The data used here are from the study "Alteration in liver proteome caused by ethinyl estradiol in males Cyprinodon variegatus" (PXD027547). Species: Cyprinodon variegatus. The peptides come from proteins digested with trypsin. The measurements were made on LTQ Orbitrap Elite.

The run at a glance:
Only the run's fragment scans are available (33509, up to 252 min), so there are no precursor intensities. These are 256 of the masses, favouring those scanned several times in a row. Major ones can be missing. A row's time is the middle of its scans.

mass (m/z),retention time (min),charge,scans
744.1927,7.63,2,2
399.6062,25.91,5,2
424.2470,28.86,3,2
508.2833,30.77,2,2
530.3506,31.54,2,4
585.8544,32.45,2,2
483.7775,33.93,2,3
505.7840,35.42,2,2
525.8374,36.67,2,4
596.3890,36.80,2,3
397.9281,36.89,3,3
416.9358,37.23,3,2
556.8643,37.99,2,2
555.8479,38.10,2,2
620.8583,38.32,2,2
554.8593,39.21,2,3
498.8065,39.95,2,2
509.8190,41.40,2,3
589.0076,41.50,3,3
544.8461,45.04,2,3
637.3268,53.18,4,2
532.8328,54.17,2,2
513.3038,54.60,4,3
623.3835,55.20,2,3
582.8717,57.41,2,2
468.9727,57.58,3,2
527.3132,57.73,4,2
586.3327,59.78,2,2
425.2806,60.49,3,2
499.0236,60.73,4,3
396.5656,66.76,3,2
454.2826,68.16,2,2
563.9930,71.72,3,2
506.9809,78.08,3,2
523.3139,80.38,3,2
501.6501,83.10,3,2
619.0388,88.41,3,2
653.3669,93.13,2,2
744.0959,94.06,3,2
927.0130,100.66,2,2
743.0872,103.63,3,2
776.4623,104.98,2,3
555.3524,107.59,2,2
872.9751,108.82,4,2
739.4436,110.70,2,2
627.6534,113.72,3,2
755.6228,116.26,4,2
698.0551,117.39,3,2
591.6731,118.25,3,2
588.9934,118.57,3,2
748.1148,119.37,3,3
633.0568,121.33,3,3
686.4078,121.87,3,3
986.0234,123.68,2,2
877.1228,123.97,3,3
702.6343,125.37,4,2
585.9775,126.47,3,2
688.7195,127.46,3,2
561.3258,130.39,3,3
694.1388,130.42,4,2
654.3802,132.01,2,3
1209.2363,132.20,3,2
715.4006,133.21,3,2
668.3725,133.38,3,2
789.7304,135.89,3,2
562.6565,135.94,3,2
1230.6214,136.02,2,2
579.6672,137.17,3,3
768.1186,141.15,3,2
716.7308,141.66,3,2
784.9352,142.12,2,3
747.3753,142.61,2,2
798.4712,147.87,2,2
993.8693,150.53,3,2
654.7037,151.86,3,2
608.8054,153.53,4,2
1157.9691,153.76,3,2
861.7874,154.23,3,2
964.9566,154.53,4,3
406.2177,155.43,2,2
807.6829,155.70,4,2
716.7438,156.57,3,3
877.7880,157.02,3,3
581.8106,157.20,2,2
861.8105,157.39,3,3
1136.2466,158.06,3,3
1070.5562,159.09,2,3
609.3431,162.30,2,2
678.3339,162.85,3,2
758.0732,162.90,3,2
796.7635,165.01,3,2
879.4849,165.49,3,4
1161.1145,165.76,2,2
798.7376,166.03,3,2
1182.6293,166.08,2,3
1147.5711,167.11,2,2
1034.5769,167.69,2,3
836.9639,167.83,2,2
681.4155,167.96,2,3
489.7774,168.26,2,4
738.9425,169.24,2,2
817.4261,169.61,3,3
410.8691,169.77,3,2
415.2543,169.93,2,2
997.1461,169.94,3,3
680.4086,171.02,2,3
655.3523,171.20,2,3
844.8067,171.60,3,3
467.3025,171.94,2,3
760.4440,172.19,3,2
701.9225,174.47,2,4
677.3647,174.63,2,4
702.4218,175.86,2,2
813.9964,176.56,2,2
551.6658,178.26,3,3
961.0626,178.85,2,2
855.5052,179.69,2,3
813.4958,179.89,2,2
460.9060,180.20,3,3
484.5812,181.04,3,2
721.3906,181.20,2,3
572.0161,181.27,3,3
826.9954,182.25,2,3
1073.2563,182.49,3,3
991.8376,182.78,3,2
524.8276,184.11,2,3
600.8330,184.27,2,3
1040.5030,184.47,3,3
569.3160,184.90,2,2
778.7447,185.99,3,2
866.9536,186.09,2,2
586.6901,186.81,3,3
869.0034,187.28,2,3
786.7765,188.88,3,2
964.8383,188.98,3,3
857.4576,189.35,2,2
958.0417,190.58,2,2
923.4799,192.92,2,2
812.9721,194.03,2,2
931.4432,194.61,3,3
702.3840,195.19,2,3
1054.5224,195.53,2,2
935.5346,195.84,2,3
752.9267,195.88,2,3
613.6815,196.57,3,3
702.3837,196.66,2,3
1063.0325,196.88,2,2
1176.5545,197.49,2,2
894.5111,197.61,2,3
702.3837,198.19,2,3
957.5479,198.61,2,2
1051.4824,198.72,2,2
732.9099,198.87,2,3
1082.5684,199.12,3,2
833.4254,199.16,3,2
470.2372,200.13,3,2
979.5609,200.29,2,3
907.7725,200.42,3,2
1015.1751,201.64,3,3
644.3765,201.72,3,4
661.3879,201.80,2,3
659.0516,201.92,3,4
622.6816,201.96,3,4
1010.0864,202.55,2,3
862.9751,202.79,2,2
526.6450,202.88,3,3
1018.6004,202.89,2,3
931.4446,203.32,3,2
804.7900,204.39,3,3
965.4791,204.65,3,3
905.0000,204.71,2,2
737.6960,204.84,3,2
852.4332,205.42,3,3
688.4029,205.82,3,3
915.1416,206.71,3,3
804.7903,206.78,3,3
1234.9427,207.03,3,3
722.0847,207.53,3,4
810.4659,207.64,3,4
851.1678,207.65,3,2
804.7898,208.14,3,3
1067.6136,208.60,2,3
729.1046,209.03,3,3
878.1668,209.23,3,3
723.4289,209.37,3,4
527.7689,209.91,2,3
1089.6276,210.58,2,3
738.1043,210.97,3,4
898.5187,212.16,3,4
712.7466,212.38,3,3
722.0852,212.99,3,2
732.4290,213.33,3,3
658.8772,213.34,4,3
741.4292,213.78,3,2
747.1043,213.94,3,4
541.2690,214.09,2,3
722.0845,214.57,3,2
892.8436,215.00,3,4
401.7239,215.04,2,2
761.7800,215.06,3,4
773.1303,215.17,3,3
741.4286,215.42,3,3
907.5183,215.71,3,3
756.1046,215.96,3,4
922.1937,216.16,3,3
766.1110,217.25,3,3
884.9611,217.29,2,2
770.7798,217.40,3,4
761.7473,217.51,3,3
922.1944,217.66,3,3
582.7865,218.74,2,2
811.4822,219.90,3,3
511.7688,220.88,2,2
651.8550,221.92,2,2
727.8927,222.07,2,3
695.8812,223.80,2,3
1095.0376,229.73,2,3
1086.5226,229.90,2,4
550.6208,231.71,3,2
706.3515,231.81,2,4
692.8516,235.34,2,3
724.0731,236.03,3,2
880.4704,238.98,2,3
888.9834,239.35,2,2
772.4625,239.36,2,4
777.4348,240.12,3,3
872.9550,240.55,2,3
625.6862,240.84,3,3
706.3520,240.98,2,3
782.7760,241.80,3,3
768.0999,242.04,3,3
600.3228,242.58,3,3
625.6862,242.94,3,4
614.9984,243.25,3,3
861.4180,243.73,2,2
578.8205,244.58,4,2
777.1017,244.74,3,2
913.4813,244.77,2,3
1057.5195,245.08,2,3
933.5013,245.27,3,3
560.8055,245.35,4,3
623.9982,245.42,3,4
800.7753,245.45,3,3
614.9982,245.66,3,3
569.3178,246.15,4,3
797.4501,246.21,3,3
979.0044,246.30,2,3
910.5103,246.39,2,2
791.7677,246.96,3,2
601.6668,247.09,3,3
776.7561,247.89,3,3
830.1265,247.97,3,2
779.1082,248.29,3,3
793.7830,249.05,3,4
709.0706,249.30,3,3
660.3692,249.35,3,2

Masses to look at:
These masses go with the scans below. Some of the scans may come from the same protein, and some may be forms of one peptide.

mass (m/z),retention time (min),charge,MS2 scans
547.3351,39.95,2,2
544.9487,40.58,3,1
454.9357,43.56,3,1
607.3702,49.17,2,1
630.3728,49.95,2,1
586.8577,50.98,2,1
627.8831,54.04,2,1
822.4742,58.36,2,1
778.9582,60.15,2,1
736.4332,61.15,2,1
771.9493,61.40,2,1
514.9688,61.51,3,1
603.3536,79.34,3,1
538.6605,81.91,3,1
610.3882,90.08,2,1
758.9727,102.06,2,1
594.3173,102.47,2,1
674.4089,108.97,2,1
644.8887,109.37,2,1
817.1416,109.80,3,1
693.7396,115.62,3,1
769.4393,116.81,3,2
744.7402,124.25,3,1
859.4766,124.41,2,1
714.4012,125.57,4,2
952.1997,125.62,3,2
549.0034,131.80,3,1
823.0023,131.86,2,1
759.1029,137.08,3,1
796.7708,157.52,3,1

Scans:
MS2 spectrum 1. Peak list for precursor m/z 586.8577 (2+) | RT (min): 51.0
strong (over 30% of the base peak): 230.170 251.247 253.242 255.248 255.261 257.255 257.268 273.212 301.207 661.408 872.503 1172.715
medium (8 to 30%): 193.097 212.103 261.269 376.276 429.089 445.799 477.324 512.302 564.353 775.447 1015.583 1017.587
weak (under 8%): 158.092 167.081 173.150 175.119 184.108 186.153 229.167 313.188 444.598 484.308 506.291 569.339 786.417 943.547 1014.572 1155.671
What each peak is: 376.276 is y1 +K[+229.1629]; 477.324 is y2 +T; 564.353 is y3 +S; 661.408 is y4 +P; 775.447 is y5 +N; 872.503 is y6 +P; 301.207 is b1 +[+229.1629]-A; 512.302 is b3 +PN; 273.212 is a1; 484.308 is a3; 230.170 is cleaved tag
Peptide call: [+229.1629]-APNPSTK[+229.1629]
Certainty: confident, 99%
Protein: Ribosome binding protein 1a (A0A3Q2ECP7)

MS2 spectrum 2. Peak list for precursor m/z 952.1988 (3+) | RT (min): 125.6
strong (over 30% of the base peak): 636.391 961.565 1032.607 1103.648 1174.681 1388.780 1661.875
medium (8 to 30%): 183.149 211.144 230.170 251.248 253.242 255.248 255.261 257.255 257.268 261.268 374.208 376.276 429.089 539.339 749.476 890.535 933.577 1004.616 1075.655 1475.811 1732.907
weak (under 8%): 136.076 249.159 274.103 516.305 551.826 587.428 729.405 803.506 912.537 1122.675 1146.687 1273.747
What each peak is: 376.276 is y1 +K[+229.1629]; 539.339 is y2 +Y; 636.391 is y3 +P; 749.476 is y4 +L; 912.537 is y5 +Y; 1122.675 is y7 +PL; 587.428 is b1 +[+229.1629]-K[+229.1629]; 803.506 is b3 +SE; 890.535 is b4 +S; 961.565 is b5 +A; 1032.607 is b6 +A; 1103.648 is b7 +A; 1174.681 is b8 +A; 1273.747 is b9 +V; 1388.780 is b10 +D; 1475.811 is b11 +S; 1661.875 is b13 +AD; 1732.907 is b14 +A; 729.405 is b11-H2O++; 933.577 is a5; 1004.616 is a6; 1075.655 is a7; 1146.687 is a8; 183.149 is int(PL-CO); 211.144 is int(PL); 274.103 is int(DSA); 374.208 is int(PLY); 136.076 is imm Y; 230.170 is cleaved tag
Peptide call: [+229.1629]-K[+229.1629]SESAAAAVDSADAPLYLPYK[+229.1629]
Certainty: confident, 99%
Protein: Ribosome binding protein 1a (A0A3Q2ECP7)

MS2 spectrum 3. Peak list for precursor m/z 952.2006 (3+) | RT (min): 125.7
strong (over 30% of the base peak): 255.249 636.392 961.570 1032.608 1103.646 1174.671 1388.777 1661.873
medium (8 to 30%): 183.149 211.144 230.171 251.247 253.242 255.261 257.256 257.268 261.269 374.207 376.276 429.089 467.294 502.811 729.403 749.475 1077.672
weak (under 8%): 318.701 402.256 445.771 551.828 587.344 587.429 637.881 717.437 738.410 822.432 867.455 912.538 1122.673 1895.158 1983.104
Same precursor as scan 2 and at about the same time. Recurring here: scan 2's b7, b10, b13, y1, y3, y4, y5 and y7.
What each peak is: 376.276 is y1 +K[+229.1629]; 636.392 is y3 +PY; 318.701 is y3++; 749.475 is y4 +L; 912.538 is y5 +Y; 1122.673 is y7 +PL; 587.429 is b1 +[+229.1629]-K[+229.1629]; 402.256 is b3++ +SE; 445.771 is b4++ +S; 961.570 is b5 +A; 1032.608 is b6 +A; 1103.646 is b7 +A; 1388.777 is b10 +AVD; 738.410 is b11++ +S; 1661.873 is b13 +AD; 729.403 is b11-H2O++; 822.432 is b13-H2O++; 183.149 is int(PL-CO); 211.144 is int(PL); 374.207 is int(PLY); 230.171 is cleaved tag
Peptide call: [+229.1629]-K[+229.1629]SESAAAAVDSADAPLYLPYK[+229.1629]
Certainty: confident, 99%
Protein: Ribosome binding protein 1a (A0A3Q2ECP7)

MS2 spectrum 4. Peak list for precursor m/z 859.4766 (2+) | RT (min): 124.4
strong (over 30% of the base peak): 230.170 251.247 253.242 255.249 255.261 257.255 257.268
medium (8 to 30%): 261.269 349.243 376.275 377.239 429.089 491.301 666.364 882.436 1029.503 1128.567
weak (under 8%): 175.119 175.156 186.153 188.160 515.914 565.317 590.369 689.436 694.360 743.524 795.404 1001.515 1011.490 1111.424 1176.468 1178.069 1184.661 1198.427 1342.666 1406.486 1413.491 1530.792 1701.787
What each peak is: 376.275 is y1 +K[+229.1629]; 491.301 is y2 +D; 590.369 is y3 +V; 689.436 is y4 +V; 377.239 is b1 +[+229.1629]-F; 565.317 is b3 +ST; 694.360 is b4 +E; 795.404 is b5 +T; 882.436 is b6 +S; 1029.503 is b7 +F; 1128.567 is b8 +V; 1342.666 is b10 +VD; 1011.490 is b7-H2O; 349.243 is a1; 666.364 is a4; 1001.515 is a7; 230.170 is cleaved tag
Peptide call: [+229.1629]-FSTETSFVVDK[+229.1629]
Certainty: confident, 99%
Protein: Coatomer subunit delta (A0A3Q2CR23)

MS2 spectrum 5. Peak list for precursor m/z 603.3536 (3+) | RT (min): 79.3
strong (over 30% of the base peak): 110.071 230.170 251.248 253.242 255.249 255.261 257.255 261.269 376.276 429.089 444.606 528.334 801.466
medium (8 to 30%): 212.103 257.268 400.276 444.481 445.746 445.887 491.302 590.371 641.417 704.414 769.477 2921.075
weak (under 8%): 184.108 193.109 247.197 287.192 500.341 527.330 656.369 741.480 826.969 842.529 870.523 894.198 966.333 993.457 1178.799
What each peak is: 376.276 is y1 +K[+229.1629]; 491.302 is y2 +D; 590.371 is y3 +V; 704.414 is y4 +N; 801.466 is y5 +P; 287.192 is b1 +[+229.1629]-G; 400.276 is b2 +L; 528.334 is b3 +Q; 641.417 is b4 +L; 769.477 is b5 +Q; 870.523 is b6 +T; 500.341 is a3; 741.480 is a5; 842.529 is a6; 110.071 is imm H; 230.170 is cleaved tag
Peptide call: [+229.1629]-GLQLQTHPNVDK[+229.1629]
Certainty: confident, 99%
Protein: Coatomer subunit delta (A0A3Q2CR23)

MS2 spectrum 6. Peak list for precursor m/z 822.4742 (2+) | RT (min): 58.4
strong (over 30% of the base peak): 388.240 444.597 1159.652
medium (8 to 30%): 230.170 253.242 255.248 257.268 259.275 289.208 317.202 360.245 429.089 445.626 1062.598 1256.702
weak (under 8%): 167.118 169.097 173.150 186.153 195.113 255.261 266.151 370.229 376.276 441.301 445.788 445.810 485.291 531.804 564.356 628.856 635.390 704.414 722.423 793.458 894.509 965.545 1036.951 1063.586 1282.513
What each peak is: 376.276 is y1 +K[+229.1629]; 564.356 is y3 +ST; 635.390 is y4 +A; 722.423 is y5 +S; 793.458 is y6 +A; 894.509 is y7 +T; 965.545 is y8 +A; 1062.598 is y9 +P; 531.804 is y9++; 1159.652 is y10 +P; 1256.702 is y11 +P; 628.856 is y11++; 317.202 is b1 +[+229.1629]-S; 388.240 is b2 +A; 485.291 is b3 +P; 704.414 is y5-H2O; 370.229 is b2-H2O; 289.208 is a1; 360.245 is a2; 167.118 is int(PP-CO); 169.097 is int(AP); 195.113 is int(PP); 266.151 is int(APP); 230.170 is cleaved tag
Peptide call: [+229.1629]-SAPPPATASASTK[+229.1629]
Certainty: confident, 99%
Protein: Ribosome binding protein 1a (A0A3Q2ECP7)

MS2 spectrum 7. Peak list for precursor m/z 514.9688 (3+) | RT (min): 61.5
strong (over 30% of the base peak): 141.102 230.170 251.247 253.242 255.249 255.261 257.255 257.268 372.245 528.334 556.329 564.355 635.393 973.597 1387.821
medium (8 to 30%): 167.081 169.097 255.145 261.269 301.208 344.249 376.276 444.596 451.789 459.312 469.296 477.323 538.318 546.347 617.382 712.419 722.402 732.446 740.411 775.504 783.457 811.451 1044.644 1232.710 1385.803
What each peak is: 376.276 is y1 +K[+229.1629]; 477.323 is y2 +T; 564.355 is y3 +S; 635.393 is y4 +A; 732.446 is y5 +P; 301.208 is b1 +[+229.1629]-A; 372.245 is b2 +A; 469.296 is b3 +P; 556.329 is b4 +S; 740.411 is b6 +PS; 811.451 is b7 +A; 459.312 is y2-H2O; 546.347 is y3-H2O; 617.382 is y4-H2O; 538.318 is b4-H2O; 722.402 is b6-H2O; 344.249 is a2; 528.334 is a4; 712.419 is a6; 783.457 is a7; 230.170 is cleaved tag
Peptide call: [+229.1629]-AAPSPSAPASTK[+229.1629]
Certainty: confident, 99%
Protein: Ribosome binding protein 1a (A0A3Q2ECP7)

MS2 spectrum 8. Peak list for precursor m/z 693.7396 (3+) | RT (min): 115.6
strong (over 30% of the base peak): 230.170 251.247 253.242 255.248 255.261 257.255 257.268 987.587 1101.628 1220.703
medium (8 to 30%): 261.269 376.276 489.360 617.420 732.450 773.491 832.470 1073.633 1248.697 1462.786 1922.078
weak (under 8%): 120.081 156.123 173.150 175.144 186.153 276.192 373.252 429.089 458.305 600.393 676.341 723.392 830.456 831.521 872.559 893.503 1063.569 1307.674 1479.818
What each peak is: 376.276 is y1 +K[+229.1629]; 489.360 is y2 +L; 617.420 is y3 +Q; 732.450 is y4 +D; 831.521 is y5 +V; 773.491 is b3 +[+229.1629]-GK[+229.1629]E; 872.559 is b4 +V; 987.587 is b5 +D; 1101.628 is b6 +N; 1248.697 is b7 +F; 1462.786 is b9 +VD; 600.393 is y3-NH3; 723.392 is b9-NH3++; 1073.633 is a6; 1220.703 is a7; 120.081 is imm F; 230.170 is cleaved tag
Peptide call: [+229.1629]-GK[+229.1629]EVDNFVDQLK[+229.1629]
Certainty: confident, 99%
Protein: Coatomer subunit delta (A0A3Q2CR23)

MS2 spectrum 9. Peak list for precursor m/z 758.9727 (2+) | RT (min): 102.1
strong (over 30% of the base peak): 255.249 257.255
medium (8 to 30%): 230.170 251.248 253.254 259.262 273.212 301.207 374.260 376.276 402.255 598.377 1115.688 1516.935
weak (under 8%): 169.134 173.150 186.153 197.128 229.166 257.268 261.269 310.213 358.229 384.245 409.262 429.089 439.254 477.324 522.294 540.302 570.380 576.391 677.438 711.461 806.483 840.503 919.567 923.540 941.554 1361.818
What each peak is: 376.276 is y1 +K[+229.1629]; 477.324 is y2 +T; 576.391 is y3 +V; 677.438 is y4 +T; 806.483 is y5 +E; 919.567 is y6 +L; 1115.688 is y8 +PV; 301.207 is b1 +[+229.1629]-A; 402.255 is b2 +T; 598.377 is b4 +PV; 711.461 is b5 +L; 840.503 is b6 +E; 941.554 is b7 +T; 384.245 is b2-H2O; 923.540 is b7-H2O; 273.212 is a1; 374.260 is a2; 570.380 is a4; 1516.935 is parent; 310.213 is int(PVL); 439.254 is int(PVLE); 540.302 is int(PVLET); 230.170 is cleaved tag
Peptide call: [+229.1629]-ATPVLETVTK[+229.1629]
Certainty: confident, 99%
Protein: Ribosome binding protein 1a (A0A3Q2ECP7)

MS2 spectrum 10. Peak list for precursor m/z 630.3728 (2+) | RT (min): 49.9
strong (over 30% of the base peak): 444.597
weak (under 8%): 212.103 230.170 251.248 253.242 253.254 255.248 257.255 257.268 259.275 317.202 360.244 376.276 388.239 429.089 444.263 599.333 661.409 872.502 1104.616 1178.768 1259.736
Against scan 1, this peptide measures about 87.03 Da heavier. The peaks in common include that scan's y1, y4 and y6. Moved by the same mass: scan 1's b1 to 388.239 (b2 here), b3 to 599.333 (b4 here).
What each peak is: 376.276 is y1 +K[+229.1629]; 661.409 is y4 +PST; 872.502 is y6 +PN; 317.202 is b1 +[+229.1629]-S; 388.239 is b2 +A; 599.333 is b4 +PN; 360.244 is a2; 1259.736 is parent; 230.170 is cleaved tag
Peptide call: [+229.1629]-SAPNPSTK[+229.1629]
Certainty: fairly confident, 90%
Protein: Ribosome binding protein 1a (A0A3Q2ECP7)

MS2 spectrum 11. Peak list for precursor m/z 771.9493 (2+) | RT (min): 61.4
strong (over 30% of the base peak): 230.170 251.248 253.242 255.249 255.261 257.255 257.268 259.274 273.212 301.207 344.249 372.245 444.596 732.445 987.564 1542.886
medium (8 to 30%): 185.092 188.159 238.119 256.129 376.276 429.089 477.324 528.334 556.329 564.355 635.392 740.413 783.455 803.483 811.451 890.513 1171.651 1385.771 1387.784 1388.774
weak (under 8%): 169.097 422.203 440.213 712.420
Same neutral mass as scan 7, at another charge and at about the same time. Recurring here: that scan's b4, b6, b7, y1, y2, y3, y4 and y5.
What each peak is: 376.276 is y1 +K[+229.1629]; 477.324 is y2 +T; 564.355 is y3 +S; 635.392 is y4 +A; 732.445 is y5 +P; 803.483 is y6 +A; 890.513 is y7 +S; 987.564 is y8 +P; 1171.651 is y10 +PS; 301.207 is b1 +[+229.1629]-A; 372.245 is b2 +A; 556.329 is b4 +PS; 740.413 is b6 +PS; 811.451 is b7 +A; 273.212 is a1; 344.249 is a2; 528.334 is a4; 712.420 is a6; 783.455 is a7; 1542.886 is parent; 169.097 is int(AP); 185.092 is int(PS); 238.119 is int(APS-H2O); 256.129 is int(APS); 440.213 is int(PSPSA); 230.170 is cleaved tag
Peptide call: [+229.1629]-AAPSPSAPASTK[+229.1629]
Certainty: confident, 99%
Protein: Ribosome binding protein 1a (A0A3Q2ECP7)

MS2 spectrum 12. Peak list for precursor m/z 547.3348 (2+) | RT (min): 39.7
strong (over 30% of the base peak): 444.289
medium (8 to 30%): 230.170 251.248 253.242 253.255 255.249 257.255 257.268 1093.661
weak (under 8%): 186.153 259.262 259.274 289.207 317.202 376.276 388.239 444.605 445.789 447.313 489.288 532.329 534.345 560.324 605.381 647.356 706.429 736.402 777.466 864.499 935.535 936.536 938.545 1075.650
What each peak is: 376.276 is y1 +K[+229.1629]; 447.313 is y2 +A; 534.345 is y3 +S; 605.381 is y4 +A; 706.429 is y5 +T; 777.466 is y6 +A; 317.202 is b1 +[+229.1629]-S; 388.239 is b2 +A; 489.288 is b3 +T; 560.324 is b4 +A; 647.356 is b5 +S; 289.207 is a1; 532.329 is a4; 1093.661 is parent; 230.170 is cleaved tag
Peptide call: [+229.1629]-SATASAK[+229.1629]
Certainty: fairly confident, 90%
Protein: Ribosome binding protein 1a (A0A3Q2ECP7)

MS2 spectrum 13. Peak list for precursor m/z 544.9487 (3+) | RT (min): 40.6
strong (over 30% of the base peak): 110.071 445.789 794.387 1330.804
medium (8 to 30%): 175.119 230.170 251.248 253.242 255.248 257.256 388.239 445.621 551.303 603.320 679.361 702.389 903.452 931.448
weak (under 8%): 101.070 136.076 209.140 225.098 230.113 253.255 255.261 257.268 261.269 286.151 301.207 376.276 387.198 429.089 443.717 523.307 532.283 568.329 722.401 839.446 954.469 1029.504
What each peak is: 175.119 is y1 +R; 532.283 is y4 +QTQ; 603.320 is y5 +A; 702.389 is y6 +V; 839.446 is y7 +H; 954.469 is y8 +D; 301.207 is b1 +[+229.1629]-A; 388.239 is b2 +S; 551.303 is b3 +Y; 679.361 is b4 +Q; 794.387 is b5 +D; 931.448 is b6 +H; 286.151 is y2-NH3; 387.198 is y3-NH3; 523.307 is a3; 903.452 is a6; 230.113 is int(QT); 101.070 is imm Q; 110.071 is imm H; 136.076 is imm Y; 230.170 is cleaved tag
Peptide call: [+229.1629]-ASYQDHVAQTQR
Certainty: confident, 99%
Protein: Ribosome binding protein 1a (A0A3Q2ECP7)

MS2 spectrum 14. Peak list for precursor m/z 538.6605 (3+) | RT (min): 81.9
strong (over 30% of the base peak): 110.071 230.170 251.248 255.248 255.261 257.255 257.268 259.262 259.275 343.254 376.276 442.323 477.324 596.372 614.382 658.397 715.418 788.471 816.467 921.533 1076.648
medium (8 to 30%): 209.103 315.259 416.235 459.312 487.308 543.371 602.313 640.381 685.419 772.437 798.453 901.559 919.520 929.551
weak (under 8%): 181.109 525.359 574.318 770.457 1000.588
What each peak is: 376.276 is y1 +K[+229.1629]; 477.324 is y2 +T; 614.382 is y3 +H; 685.419 is y4 +A; 343.254 is b1 +[+229.1629]-L; 442.323 is b2 +V; 543.371 is b3 +T; 658.397 is b4 +N[+0.9840]; 715.418 is b5 +G; 816.467 is b6 +T; 929.551 is b7 +L; 1000.588 is b8 +A; 459.312 is y2-H2O; 596.372 is y3-H2O; 525.359 is b3-H2O; 640.381 is b4-H2O; 798.453 is b6-H2O; 315.259 is a1; 788.471 is a6; 901.559 is a7; 181.109 is int(AH-CO); 209.103 is int(AH); 110.071 is imm H; 230.170 is cleaved tag
Peptide call: [+229.1629]-LVTN[+0.9840]GTLAHTK[+229.1629]
Certainty: confident, 99%
Protein: H15 domain-containing protein (A0A3Q2DNP9)

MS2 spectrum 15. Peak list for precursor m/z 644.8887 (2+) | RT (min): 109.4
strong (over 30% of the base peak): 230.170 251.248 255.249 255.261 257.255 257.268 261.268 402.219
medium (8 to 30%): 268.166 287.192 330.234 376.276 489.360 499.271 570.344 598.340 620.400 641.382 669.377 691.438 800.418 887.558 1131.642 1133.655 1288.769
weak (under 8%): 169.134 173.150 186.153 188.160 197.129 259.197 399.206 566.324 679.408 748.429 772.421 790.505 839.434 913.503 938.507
What each peak is: 376.276 is y1 +K[+229.1629]; 489.360 is y2 +L; 620.400 is y3 +M; 691.438 is y4 +A; 790.505 is y5 +V; 887.558 is y6 +P; 287.192 is b1 +[+229.1629]-G; 402.219 is b2 +D; 499.271 is b3 +P; 598.340 is b4 +V; 669.377 is b5 +A; 800.418 is b6 +M; 913.503 is b7 +L; 259.197 is a1; 570.344 is a4; 641.382 is a5; 772.421 is a6; 1288.769 is parent; 268.166 is int(PVA); 399.206 is int(PVAM); 230.170 is cleaved tag
Peptide call: [+229.1629]-GDPVAMLK[+229.1629]
Certainty: confident, 99%
Protein: Ribosome binding protein 1a (A0A3Q2ECP7)

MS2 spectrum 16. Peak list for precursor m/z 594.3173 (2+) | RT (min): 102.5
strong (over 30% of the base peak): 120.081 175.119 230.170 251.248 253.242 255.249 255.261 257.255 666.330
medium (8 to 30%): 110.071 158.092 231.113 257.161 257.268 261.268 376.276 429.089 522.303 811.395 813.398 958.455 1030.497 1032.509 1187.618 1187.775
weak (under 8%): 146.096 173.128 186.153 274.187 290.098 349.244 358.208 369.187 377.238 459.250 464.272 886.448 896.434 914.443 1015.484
What each peak is: 175.119 is y1 +R; 274.187 is y2 +V; 522.303 is y4 +FT; 811.395 is y7 +SSD; 377.238 is b1 +[+229.1629]-F; 464.272 is b2 +S; 666.330 is b4 +SD; 813.398 is b5 +F; 914.443 is b6 +T; 158.092 is y1-NH3; 257.161 is y2-NH3; 358.208 is y3-NH3; 896.434 is b6-H2O; 349.244 is a1; 886.448 is a6; 1187.618 is parent; 290.098 is int(SSD); 120.081 is imm F; 230.170 is cleaved tag
Peptide call: [+229.1629]-FSSDFTVR
Certainty: confident, 99%
Protein: Arsenite methyltransferase (A0A3Q2CRM9)

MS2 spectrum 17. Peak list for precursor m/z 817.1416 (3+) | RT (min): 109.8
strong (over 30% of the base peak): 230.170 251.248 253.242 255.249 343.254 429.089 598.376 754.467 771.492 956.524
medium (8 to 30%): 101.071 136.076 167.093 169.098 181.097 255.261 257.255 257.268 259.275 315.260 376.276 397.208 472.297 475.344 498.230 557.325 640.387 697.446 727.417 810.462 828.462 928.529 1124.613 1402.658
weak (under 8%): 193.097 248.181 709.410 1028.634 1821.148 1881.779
What each peak is: 376.276 is y1 +K[+229.1629]; 475.344 is y2 +V; 771.492 is y5 +PAQ; 1028.634 is y8 +VSA; 343.254 is b1 +[+229.1629]-I; 472.297 is b2 +E; 640.387 is b4 +PA; 727.417 is b5 +S; 828.462 is b6 +T; 956.524 is b7 +Q; 1124.613 is b9 +PA; 754.467 is y5-NH3; 709.410 is b5-H2O; 810.462 is b6-H2O; 315.260 is a1; 928.529 is a7; 101.071 is imm Q; 230.170 is cleaved tag
Peptide call: [+229.1629]-IEPASTQPAPTVVSAPAQVK[+229.1629]
Certainty: confident, 99%
Protein: Ribosome binding protein 1a (A0A3Q2ECP7)

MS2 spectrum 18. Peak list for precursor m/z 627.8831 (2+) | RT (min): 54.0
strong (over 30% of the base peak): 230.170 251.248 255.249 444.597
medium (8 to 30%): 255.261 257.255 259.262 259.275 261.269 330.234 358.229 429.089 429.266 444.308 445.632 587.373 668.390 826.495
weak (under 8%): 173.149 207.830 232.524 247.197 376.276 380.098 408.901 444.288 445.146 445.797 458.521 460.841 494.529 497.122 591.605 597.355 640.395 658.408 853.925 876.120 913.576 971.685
What each peak is: 376.276 is y1 +K[+229.1629]; 587.373 is y3 +PN; 658.408 is y4 +A; 826.495 is y6 +PA; 358.229 is b1 +[+229.1629]-Q; 429.266 is b2 +A; 597.355 is b4 +PA; 668.390 is b5 +A; 640.395 is y4-H2O; 330.234 is a1; 230.170 is cleaved tag
Peptide call: [+229.1629]-QAPAAPNK[+229.1629]
Certainty: confident, 98%
Protein: Ribosome binding protein 1a (A0A3Q2ECP7)

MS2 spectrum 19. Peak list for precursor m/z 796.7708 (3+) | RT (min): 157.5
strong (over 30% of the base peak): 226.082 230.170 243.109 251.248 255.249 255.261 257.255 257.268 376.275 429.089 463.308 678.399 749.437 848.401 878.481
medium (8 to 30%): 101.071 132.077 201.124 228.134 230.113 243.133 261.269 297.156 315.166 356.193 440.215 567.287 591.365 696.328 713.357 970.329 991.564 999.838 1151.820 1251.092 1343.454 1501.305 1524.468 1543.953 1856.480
What each peak is: 376.275 is y1 +K[+229.1629]; 463.308 is y2 +S; 591.365 is y3 +Q; 678.399 is y4 +S; 749.437 is y5 +A; 878.481 is y6 +E; 991.564 is y7 +L; 243.109 is b2 +NQ; 356.193 is b3 +L; 713.357 is b6 +TQQ; 226.082 is b2-NH3; 440.215 is b4-NH3; 567.287 is b5-H2O; 696.328 is b6-NH3; 201.124 is int(SI); 228.134 is int(QV); 230.113 is int(TQ); 243.133 is int(LE); 297.156 is int(SIN-H2O); 315.166 is int(SIN); 101.071 is imm Q; 230.170 is cleaved tag
Peptide call: NQLTQQVASINSLLEASQSK[+229.1629]
Certainty: confident, 99%
Protein: Ribosome binding protein 1a (A0A3Q2ECP7)

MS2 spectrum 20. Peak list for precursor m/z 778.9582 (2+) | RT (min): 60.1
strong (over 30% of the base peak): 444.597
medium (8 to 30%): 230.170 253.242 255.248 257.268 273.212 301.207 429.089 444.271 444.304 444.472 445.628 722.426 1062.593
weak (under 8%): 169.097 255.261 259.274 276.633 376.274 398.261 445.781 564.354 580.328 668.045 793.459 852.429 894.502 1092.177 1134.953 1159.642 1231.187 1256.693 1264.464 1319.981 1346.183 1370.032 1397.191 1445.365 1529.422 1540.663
Against scan 6, this peptide measures about 87.03 Da lighter. Recurring here: scan 6's y1, y3, y5, y6, y7, y9, y10 and y11. Shifted by that mass: that scan's b2 to 301.207 (b1 here), b3 to 398.261 (b2 here).
What each peak is: 376.274 is y1 +K[+229.1629]; 564.354 is y3 +ST; 722.426 is y5 +SA; 793.459 is y6 +A; 894.502 is y7 +T; 1062.593 is y9 +PA; 1159.642 is y10 +P; 580.328 is y10++; 1256.693 is y11 +P; 301.207 is b1 +[+229.1629]-A; 398.261 is b2 +P; 273.212 is a1; 230.170 is cleaved tag
Peptide call: [+229.1629]-APPPATASASTK[+229.1629]
Certainty: confident, 99%
Protein: Ribosome binding protein 1a (A0A3Q2ECP7)

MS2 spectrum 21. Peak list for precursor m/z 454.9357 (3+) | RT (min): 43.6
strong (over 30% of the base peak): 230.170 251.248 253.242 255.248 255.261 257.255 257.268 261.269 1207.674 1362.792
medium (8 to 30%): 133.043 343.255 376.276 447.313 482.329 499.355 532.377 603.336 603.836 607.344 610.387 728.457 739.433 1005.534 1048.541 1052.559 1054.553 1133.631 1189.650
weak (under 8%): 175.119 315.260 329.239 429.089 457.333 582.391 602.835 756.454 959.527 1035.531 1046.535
What each peak is: 376.276 is y1 +K[+229.1629]; 447.313 is y2 +A; 607.344 is y3 +C[+57.0215]; 343.255 is b1 +[+229.1629]-L; 499.355 is b2 +R; 756.454 is b4 +QE; 482.329 is b2-NH3; 610.387 is b3-NH3; 739.433 is b4-NH3; 315.260 is a1; 728.457 is a4; 1362.792 is parent; 133.043 is imm C(cam); 230.170 is cleaved tag
Peptide call: [+229.1629]-LRQEC[+57.0215]AK[+229.1629]
Certainty: confident, 99%
Protein: Ribosome binding protein 1a (A0A3Q2ECP7)

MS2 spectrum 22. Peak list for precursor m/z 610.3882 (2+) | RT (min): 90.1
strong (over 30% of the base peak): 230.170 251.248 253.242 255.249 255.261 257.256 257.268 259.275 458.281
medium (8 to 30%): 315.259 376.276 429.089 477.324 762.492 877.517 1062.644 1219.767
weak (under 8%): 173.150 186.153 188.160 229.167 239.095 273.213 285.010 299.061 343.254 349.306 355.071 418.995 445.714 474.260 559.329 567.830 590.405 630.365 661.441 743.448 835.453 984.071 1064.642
What each peak is: 376.276 is y1 +K[+229.1629]; 477.324 is y2 +T; 590.405 is y3 +I; 661.441 is y4 +A; 762.492 is y5 +T; 877.517 is y6 +N[+0.9840]; 343.254 is b1 +[+229.1629]-I; 458.281 is b2 +N[+0.9840]; 559.329 is b3 +T; 630.365 is b4 +A; 743.448 is b5 +I; 315.259 is a1; 1219.767 is parent; 230.170 is cleaved tag
Peptide call: [+229.1629]-IN[+0.9840]TAITK[+229.1629]
Certainty: confident, 99%
Protein: H15 domain-containing protein (A0A3Q2DNP9)

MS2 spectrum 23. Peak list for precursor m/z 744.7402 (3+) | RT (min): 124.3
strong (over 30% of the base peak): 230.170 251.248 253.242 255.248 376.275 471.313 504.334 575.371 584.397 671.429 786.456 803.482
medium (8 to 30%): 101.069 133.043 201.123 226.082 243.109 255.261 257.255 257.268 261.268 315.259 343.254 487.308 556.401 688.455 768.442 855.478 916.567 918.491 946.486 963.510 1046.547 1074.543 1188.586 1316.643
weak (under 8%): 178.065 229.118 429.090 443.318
What each peak is: 376.275 is y1 +K[+229.1629]; 504.334 is y2 +Q; 575.371 is y3 +A; 688.455 is y4 +L; 803.482 is y5 +D; 916.567 is y6 +L; 343.254 is b1 +[+229.1629]-L; 471.313 is b2 +Q; 584.397 is b3 +L; 671.429 is b4 +S; 786.456 is b5 +D; 946.486 is b6 +C[+57.0215]; 1074.543 is b7 +Q; 1188.586 is b8 +N; 1316.643 is b9 +Q; 487.308 is y2-NH3; 768.442 is b5-H2O; 315.259 is a1; 443.318 is a2; 556.401 is a3; 918.491 is a6; 1046.547 is a7; 201.123 is int(LS); 229.118 is int(LD); 243.109 is int(QN); 101.069 is imm Q; 133.043 is imm C(cam); 230.170 is cleaved tag
Peptide call: [+229.1629]-LQLSDC[+57.0215]QNQLDLAQK[+229.1629]
Certainty: confident, 99%
Protein: Ribosome binding protein 1a (A0A3Q2ECP7)

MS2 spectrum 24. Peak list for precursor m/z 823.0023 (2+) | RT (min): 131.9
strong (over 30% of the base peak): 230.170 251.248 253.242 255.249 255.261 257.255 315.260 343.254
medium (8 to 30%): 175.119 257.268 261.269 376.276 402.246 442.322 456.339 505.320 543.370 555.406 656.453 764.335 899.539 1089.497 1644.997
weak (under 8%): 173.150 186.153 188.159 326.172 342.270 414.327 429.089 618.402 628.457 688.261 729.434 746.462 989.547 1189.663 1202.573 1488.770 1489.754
What each peak is: 376.276 is y1 +K[+229.1629]; 505.320 is y2 +E; 618.402 is y3 +L; 746.462 is y4 +Q; 989.547 is y6 +QD; 1189.663 is y8 +SL; 343.254 is b1 +[+229.1629]-I; 456.339 is b2 +L; 543.370 is b3 +S; 656.453 is b4 +L; 899.539 is b6 +QD; 729.434 is y4-NH3; 315.260 is a1; 628.457 is a4; 1644.997 is parent; 230.170 is cleaved tag
Peptide call: [+229.1629]-ILSLQDQLEK[+229.1629]
Certainty: confident, 99%
Protein: Ribosome binding protein 1a (A0A3Q2ECP7)

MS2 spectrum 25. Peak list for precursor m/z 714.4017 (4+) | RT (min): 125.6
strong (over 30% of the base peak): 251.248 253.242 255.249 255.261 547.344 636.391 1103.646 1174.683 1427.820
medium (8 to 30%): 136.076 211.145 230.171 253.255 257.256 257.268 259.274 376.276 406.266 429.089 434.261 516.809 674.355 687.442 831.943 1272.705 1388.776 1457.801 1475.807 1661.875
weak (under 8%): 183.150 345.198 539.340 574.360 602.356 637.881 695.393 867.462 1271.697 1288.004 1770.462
The same neutral mass as scan 3, at another charge and at about the same time. Recurring here: scan 3's b7, b10, b13, y1 and y3.
What each peak is: 376.276 is y1 +K[+229.1629]; 539.340 is y2 +Y; 636.391 is y3 +P; 516.809 is b6++; 1103.646 is b7 +A; 1174.683 is b8 +A; 1388.776 is b10 +VD; 1475.807 is b11 +S; 1661.875 is b13 +AD; 831.943 is y13-H2O++; 867.462 is y14-H2O++; 1457.801 is b11-H2O; 136.076 is imm Y; 230.171 is cleaved tag
Peptide call: [+229.1629]-K[+229.1629]SESAAAAVDSADAPLYLPYK[+229.1629]
Certainty: fairly confident, 90%
Protein: Ribosome binding protein 1a (A0A3Q2ECP7)

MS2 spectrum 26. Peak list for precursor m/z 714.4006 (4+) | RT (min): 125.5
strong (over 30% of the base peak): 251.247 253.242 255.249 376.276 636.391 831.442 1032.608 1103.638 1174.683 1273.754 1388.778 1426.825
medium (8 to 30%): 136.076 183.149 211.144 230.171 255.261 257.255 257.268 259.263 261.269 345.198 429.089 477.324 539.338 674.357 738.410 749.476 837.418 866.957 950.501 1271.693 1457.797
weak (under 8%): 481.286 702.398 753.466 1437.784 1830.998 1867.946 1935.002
Same neutral mass as scan 2, at another charge and at about the same time. Shared peaks include scan 2's b7, b8, b9, b10, y1, y2, y3 and y4.
What each peak is: 376.276 is y1 +K[+229.1629]; 539.338 is y2 +Y; 636.391 is y3 +P; 749.476 is y4 +L; 481.286 is b5++; 1032.608 is b6 +A; 1103.638 is b7 +A; 1174.683 is b8 +A; 1273.754 is b9 +V; 1388.778 is b10 +D; 738.410 is b11++ +S; 831.442 is b13++ +AD; 866.957 is b14++ +A; 1457.797 is b11-H2O; 183.149 is int(PL-CO); 211.144 is int(PL); 136.076 is imm Y; 230.171 is cleaved tag
Peptide call: [+229.1629]-K[+229.1629]SESAAAAVDSADAPLYLPYK[+229.1629]
Certainty: confident, 99%
Protein: Ribosome binding protein 1a (A0A3Q2ECP7)

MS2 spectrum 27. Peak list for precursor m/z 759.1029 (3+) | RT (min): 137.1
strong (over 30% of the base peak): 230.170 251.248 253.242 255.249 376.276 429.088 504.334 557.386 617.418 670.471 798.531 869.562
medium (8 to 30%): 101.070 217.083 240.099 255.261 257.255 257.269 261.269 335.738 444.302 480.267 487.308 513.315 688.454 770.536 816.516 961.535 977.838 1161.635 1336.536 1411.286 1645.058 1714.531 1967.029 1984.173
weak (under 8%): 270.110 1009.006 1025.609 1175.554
What each peak is: 376.276 is y1 +K[+229.1629]; 504.334 is y2 +Q; 617.418 is y3 +L; 688.454 is y4 +A; 816.516 is y5 +Q; 1161.635 is y8 +ESE; 444.302 is b2 +[+229.1629]-LT; 557.386 is b3 +L; 670.471 is b4 +L; 798.531 is b5 +Q; 869.562 is b6 +A; 487.308 is y2-NH3; 1025.609 is b8-H2O; 770.536 is a5; 217.083 is int(ES); 101.070 is imm Q; 230.170 is cleaved tag
Peptide call: [+229.1629]-LTLLQASSAESEQALQK[+229.1629]
Certainty: confident, 99%
Protein: Ribosome binding protein 1a (A0A3Q2ECP7)

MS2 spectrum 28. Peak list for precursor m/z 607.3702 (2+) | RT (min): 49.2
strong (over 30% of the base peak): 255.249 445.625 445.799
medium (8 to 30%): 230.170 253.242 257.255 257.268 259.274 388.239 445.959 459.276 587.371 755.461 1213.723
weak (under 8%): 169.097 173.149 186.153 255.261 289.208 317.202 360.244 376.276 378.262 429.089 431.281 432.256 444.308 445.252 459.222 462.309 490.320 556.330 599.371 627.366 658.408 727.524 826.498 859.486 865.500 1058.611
What each peak is: 376.276 is y1 +K[+229.1629]; 490.320 is y2 +N; 587.371 is y3 +P; 658.408 is y4 +A; 755.461 is y5 +P; 826.498 is y6 +A; 317.202 is b1 +[+229.1629]-S; 388.239 is b2 +A; 459.276 is b3 +A; 556.330 is b4 +P; 627.366 is b5 +A; 289.208 is a1; 360.244 is a2; 431.281 is a3; 599.371 is a5; 1213.723 is parent; 230.170 is cleaved tag
Peptide call: [+229.1629]-SAAPAPNK[+229.1629]
Certainty: confident, 99%
Protein: Ribosome binding protein 1a (A0A3Q2ECP7)

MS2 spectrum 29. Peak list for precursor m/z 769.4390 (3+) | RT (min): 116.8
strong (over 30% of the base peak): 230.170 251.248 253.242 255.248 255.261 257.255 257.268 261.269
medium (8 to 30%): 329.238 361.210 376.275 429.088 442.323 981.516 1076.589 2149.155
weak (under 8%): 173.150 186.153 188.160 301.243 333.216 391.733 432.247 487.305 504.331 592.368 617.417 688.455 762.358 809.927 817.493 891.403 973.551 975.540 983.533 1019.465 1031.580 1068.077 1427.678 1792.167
What each peak is: 376.275 is y1 +K[+229.1629]; 504.331 is y2 +Q; 617.417 is y3 +L; 688.455 is y4 +A; 817.493 is y5 +E; 973.551 is y13++; 361.210 is b1 +[+229.1629]-M; 432.247 is b2 +A; 762.358 is b5 +NSE; 891.403 is b6 +E; 1019.465 is b7 +Q; 809.927 is b10++ +LK[+229.1629]E; 487.305 is y2-NH3; 333.216 is a1; 230.170 is cleaved tag
Peptide call: [+229.1629]-MANSEEQLK[+229.1629]EALQK[+229.1629]
Certainty: fairly confident, 90%
Protein: Ribosome binding protein 1a (A0A3Q2ECP7)

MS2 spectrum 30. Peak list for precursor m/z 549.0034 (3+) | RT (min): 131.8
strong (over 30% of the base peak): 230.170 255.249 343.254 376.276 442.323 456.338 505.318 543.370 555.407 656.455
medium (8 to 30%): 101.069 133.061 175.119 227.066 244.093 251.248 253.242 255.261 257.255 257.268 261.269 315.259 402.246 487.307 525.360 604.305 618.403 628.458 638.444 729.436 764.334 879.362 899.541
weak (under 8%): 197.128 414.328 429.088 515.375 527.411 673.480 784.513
The same neutral mass as scan 24, at another charge and at about the same time. The peaks in common include scan 24's b1, b2, b3, b4, b6, y1, y2 and y3.
What each peak is: 376.276 is y1 +K[+229.1629]; 505.318 is y2 +E; 618.403 is y3 +L; 343.254 is b1 +[+229.1629]-I; 456.338 is b2 +L; 543.370 is b3 +S; 656.455 is b4 +L; 784.513 is b5 +Q; 899.541 is b6 +D; 487.307 is y2-H2O; 729.436 is y4-NH3; 525.360 is b3-H2O; 638.444 is b4-H2O; 315.259 is a1; 515.375 is a3; 628.458 is a4; 244.093 is int(QD); 230.170 is cleaved tag
Peptide call: [+229.1629]-ILSLQDQLEK[+229.1629]
Certainty: confident, 99%
Protein: Ribosome binding protein 1a (A0A3Q2ECP7)

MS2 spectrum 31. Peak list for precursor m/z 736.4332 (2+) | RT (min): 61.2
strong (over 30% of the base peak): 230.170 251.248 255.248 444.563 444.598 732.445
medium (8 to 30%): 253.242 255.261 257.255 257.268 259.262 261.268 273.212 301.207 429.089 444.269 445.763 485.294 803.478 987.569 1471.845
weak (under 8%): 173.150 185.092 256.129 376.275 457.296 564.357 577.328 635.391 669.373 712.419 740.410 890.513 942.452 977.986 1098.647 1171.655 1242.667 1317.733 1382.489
Relative to scan 11, this peptide measures about 71.03 Da lighter. The peaks in common include scan 11's y1, y3, y4, y5, y6, y7, y8 and y10. Shifted by that mass: that scan's b4 to 485.294 (b3 here), b6 to 669.373 (b5 here), b7 to 740.410 (b6 here).
What each peak is: 376.275 is y1 +K[+229.1629]; 564.357 is y3 +ST; 635.391 is y4 +A; 732.445 is y5 +P; 803.478 is y6 +A; 890.513 is y7 +S; 445.763 is y7++; 987.569 is y8 +P; 1171.655 is y10 +PS; 301.207 is b1 +[+229.1629]-A; 485.294 is b3 +PS; 669.373 is b5 +PS; 740.410 is b6 +A; 577.328 is y10-H2O++; 273.212 is a1; 457.296 is a3; 712.419 is a6; 1471.845 is parent; 256.129 is int(PSA); 230.170 is cleaved tag
Peptide call: [+229.1629]-APSPSAPASTK[+229.1629]
Certainty: confident, 99%
Protein: Ribosome binding protein 1a (A0A3Q2ECP7)

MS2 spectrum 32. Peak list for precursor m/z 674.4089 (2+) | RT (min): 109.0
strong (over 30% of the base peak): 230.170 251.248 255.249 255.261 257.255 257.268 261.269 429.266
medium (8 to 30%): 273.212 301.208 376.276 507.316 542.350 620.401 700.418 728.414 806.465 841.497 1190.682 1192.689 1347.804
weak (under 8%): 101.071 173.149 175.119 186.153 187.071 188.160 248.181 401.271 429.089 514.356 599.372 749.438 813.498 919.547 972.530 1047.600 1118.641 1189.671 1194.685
What each peak is: 376.276 is y1 +K[+229.1629]; 507.316 is y2 +M; 620.401 is y3 +L; 749.438 is y4 +E; 806.465 is y5 +G; 919.547 is y6 +L; 1047.600 is y7 +Q; 301.208 is b1 +[+229.1629]-A; 429.266 is b2 +Q; 542.350 is b3 +L; 599.372 is b4 +G; 728.414 is b5 +E; 841.497 is b6 +L; 972.530 is b7 +M; 273.212 is a1; 401.271 is a2; 514.356 is a3; 700.418 is a5; 813.498 is a6; 1347.804 is parent; 101.071 is imm Q; 230.170 is cleaved tag
Peptide call: [+229.1629]-AQLGELMK[+229.1629]
Certainty: confident, 99%
Protein: Ribosome binding protein 1a (A0A3Q2ECP7)

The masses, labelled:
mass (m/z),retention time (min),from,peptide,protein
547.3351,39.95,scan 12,[+229.1629]-SATASAK[+229.1629],Ribosome binding protein 1a (A0A3Q2ECP7)
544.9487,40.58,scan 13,[+229.1629]-ASYQDHVAQTQR,Ribosome binding protein 1a (A0A3Q2ECP7)
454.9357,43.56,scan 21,[+229.1629]-LRQEC[+57.0215]AK[+229.1629],Ribosome binding protein 1a (A0A3Q2ECP7)
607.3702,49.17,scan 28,[+229.1629]-SAAPAPNK[+229.1629],Ribosome binding protein 1a (A0A3Q2ECP7)
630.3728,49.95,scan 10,[+229.1629]-SAPNPSTK[+229.1629],Ribosome binding protein 1a (A0A3Q2ECP7)
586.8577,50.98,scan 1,[+229.1629]-APNPSTK[+229.1629],Ribosome binding protein 1a (A0A3Q2ECP7)
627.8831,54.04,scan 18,[+229.1629]-QAPAAPNK[+229.1629],Ribosome binding protein 1a (A0A3Q2ECP7)
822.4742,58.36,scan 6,[+229.1629]-SAPPPATASASTK[+229.1629],Ribosome binding protein 1a (A0A3Q2ECP7)
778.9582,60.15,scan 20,[+229.1629]-APPPATASASTK[+229.1629],Ribosome binding protein 1a (A0A3Q2ECP7)
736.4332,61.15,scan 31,[+229.1629]-APSPSAPASTK[+229.1629],Ribosome binding protein 1a (A0A3Q2ECP7)
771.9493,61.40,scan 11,[+229.1629]-AAPSPSAPASTK[+229.1629],Ribosome binding protein 1a (A0A3Q2ECP7)
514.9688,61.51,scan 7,[+229.1629]-AAPSPSAPASTK[+229.1629],Ribosome binding protein 1a (A0A3Q2ECP7)
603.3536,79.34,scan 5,[+229.1629]-GLQLQTHPNVDK[+229.1629],Coatomer subunit delta (A0A3Q2CR23)
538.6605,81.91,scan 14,[+229.1629]-LVTN[+0.9840]GTLAHTK[+229.1629],H15 domain-containing protein (A0A3Q2DNP9)
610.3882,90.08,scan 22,[+229.1629]-IN[+0.9840]TAITK[+229.1629],H15 domain-containing protein (A0A3Q2DNP9)
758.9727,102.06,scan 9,[+229.1629]-ATPVLETVTK[+229.1629],Ribosome binding protein 1a (A0A3Q2ECP7)
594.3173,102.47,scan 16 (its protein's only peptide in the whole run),[+229.1629]-FSSDFTVR,Arsenite methyltransferase (A0A3Q2CRM9) (rests on one peptide)
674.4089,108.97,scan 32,[+229.1629]-AQLGELMK[+229.1629],Ribosome binding protein 1a (A0A3Q2ECP7)
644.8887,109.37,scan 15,[+229.1629]-GDPVAMLK[+229.1629],Ribosome binding protein 1a (A0A3Q2ECP7)
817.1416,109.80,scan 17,[+229.1629]-IEPASTQPAPTVVSAPAQVK[+229.1629],Ribosome binding protein 1a (A0A3Q2ECP7)
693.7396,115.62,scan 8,[+229.1629]-GK[+229.1629]EVDNFVDQLK[+229.1629],Coatomer subunit delta (A0A3Q2CR23)
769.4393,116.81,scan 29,[+229.1629]-MANSEEQLK[+229.1629]EALQK[+229.1629],Ribosome binding protein 1a (A0A3Q2ECP7)
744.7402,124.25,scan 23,[+229.1629]-LQLSDC[+57.0215]QNQLDLAQK[+229.1629],Ribosome binding protein 1a (A0A3Q2ECP7)
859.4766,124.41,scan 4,[+229.1629]-FSTETSFVVDK[+229.1629],Coatomer subunit delta (A0A3Q2CR23)
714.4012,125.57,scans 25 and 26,[+229.1629]-K[+229.1629]SESAAAAVDSADAPLYLPYK[+229.1629],Ribosome binding protein 1a (A0A3Q2ECP7)
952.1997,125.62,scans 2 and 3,[+229.1629]-K[+229.1629]SESAAAAVDSADAPLYLPYK[+229.1629],Ribosome binding protein 1a (A0A3Q2ECP7)
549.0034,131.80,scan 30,[+229.1629]-ILSLQDQLEK[+229.1629],Ribosome binding protein 1a (A0A3Q2ECP7)
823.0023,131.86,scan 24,[+229.1629]-ILSLQDQLEK[+229.1629],Ribosome binding protein 1a (A0A3Q2ECP7)
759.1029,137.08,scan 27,[+229.1629]-LTLLQASSAESEQALQK[+229.1629],Ribosome binding protein 1a (A0A3Q2ECP7)
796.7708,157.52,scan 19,NQLTQQVASINSLLEASQSK[+229.1629],Ribosome binding protein 1a (A0A3Q2ECP7)

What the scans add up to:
- Scans 1, 2, 3, 6, 7, 9, 10, 11, 12, 13, 15, 17, 18, 19, 20, 21, 23, 24, 25, 26, 27, 28, 29, 30, 31 and 32: 21 peptides of Ribosome binding protein 1a (A0A3Q2ECP7). These scans cover residues 165-184, 202-220, 228-248, 256-263, 285-294, 308-315, 327-347, 388-395, 460-471, 476-485, 523-529, 562-578, 647-666, 899-912, 955-969 and 983-990 of its 1127 residues.
- Scans 4, 5 and 8: 3 peptides of Coatomer subunit delta (A0A3Q2CR23). These scans cover residues 230-241, 321-332 and 494-504 of its 508 residues.
- Scans 14 and 22: 2 peptides of H15 domain-containing protein (A0A3Q2DNP9). These scans cover residues 73-90 of its 113 residues.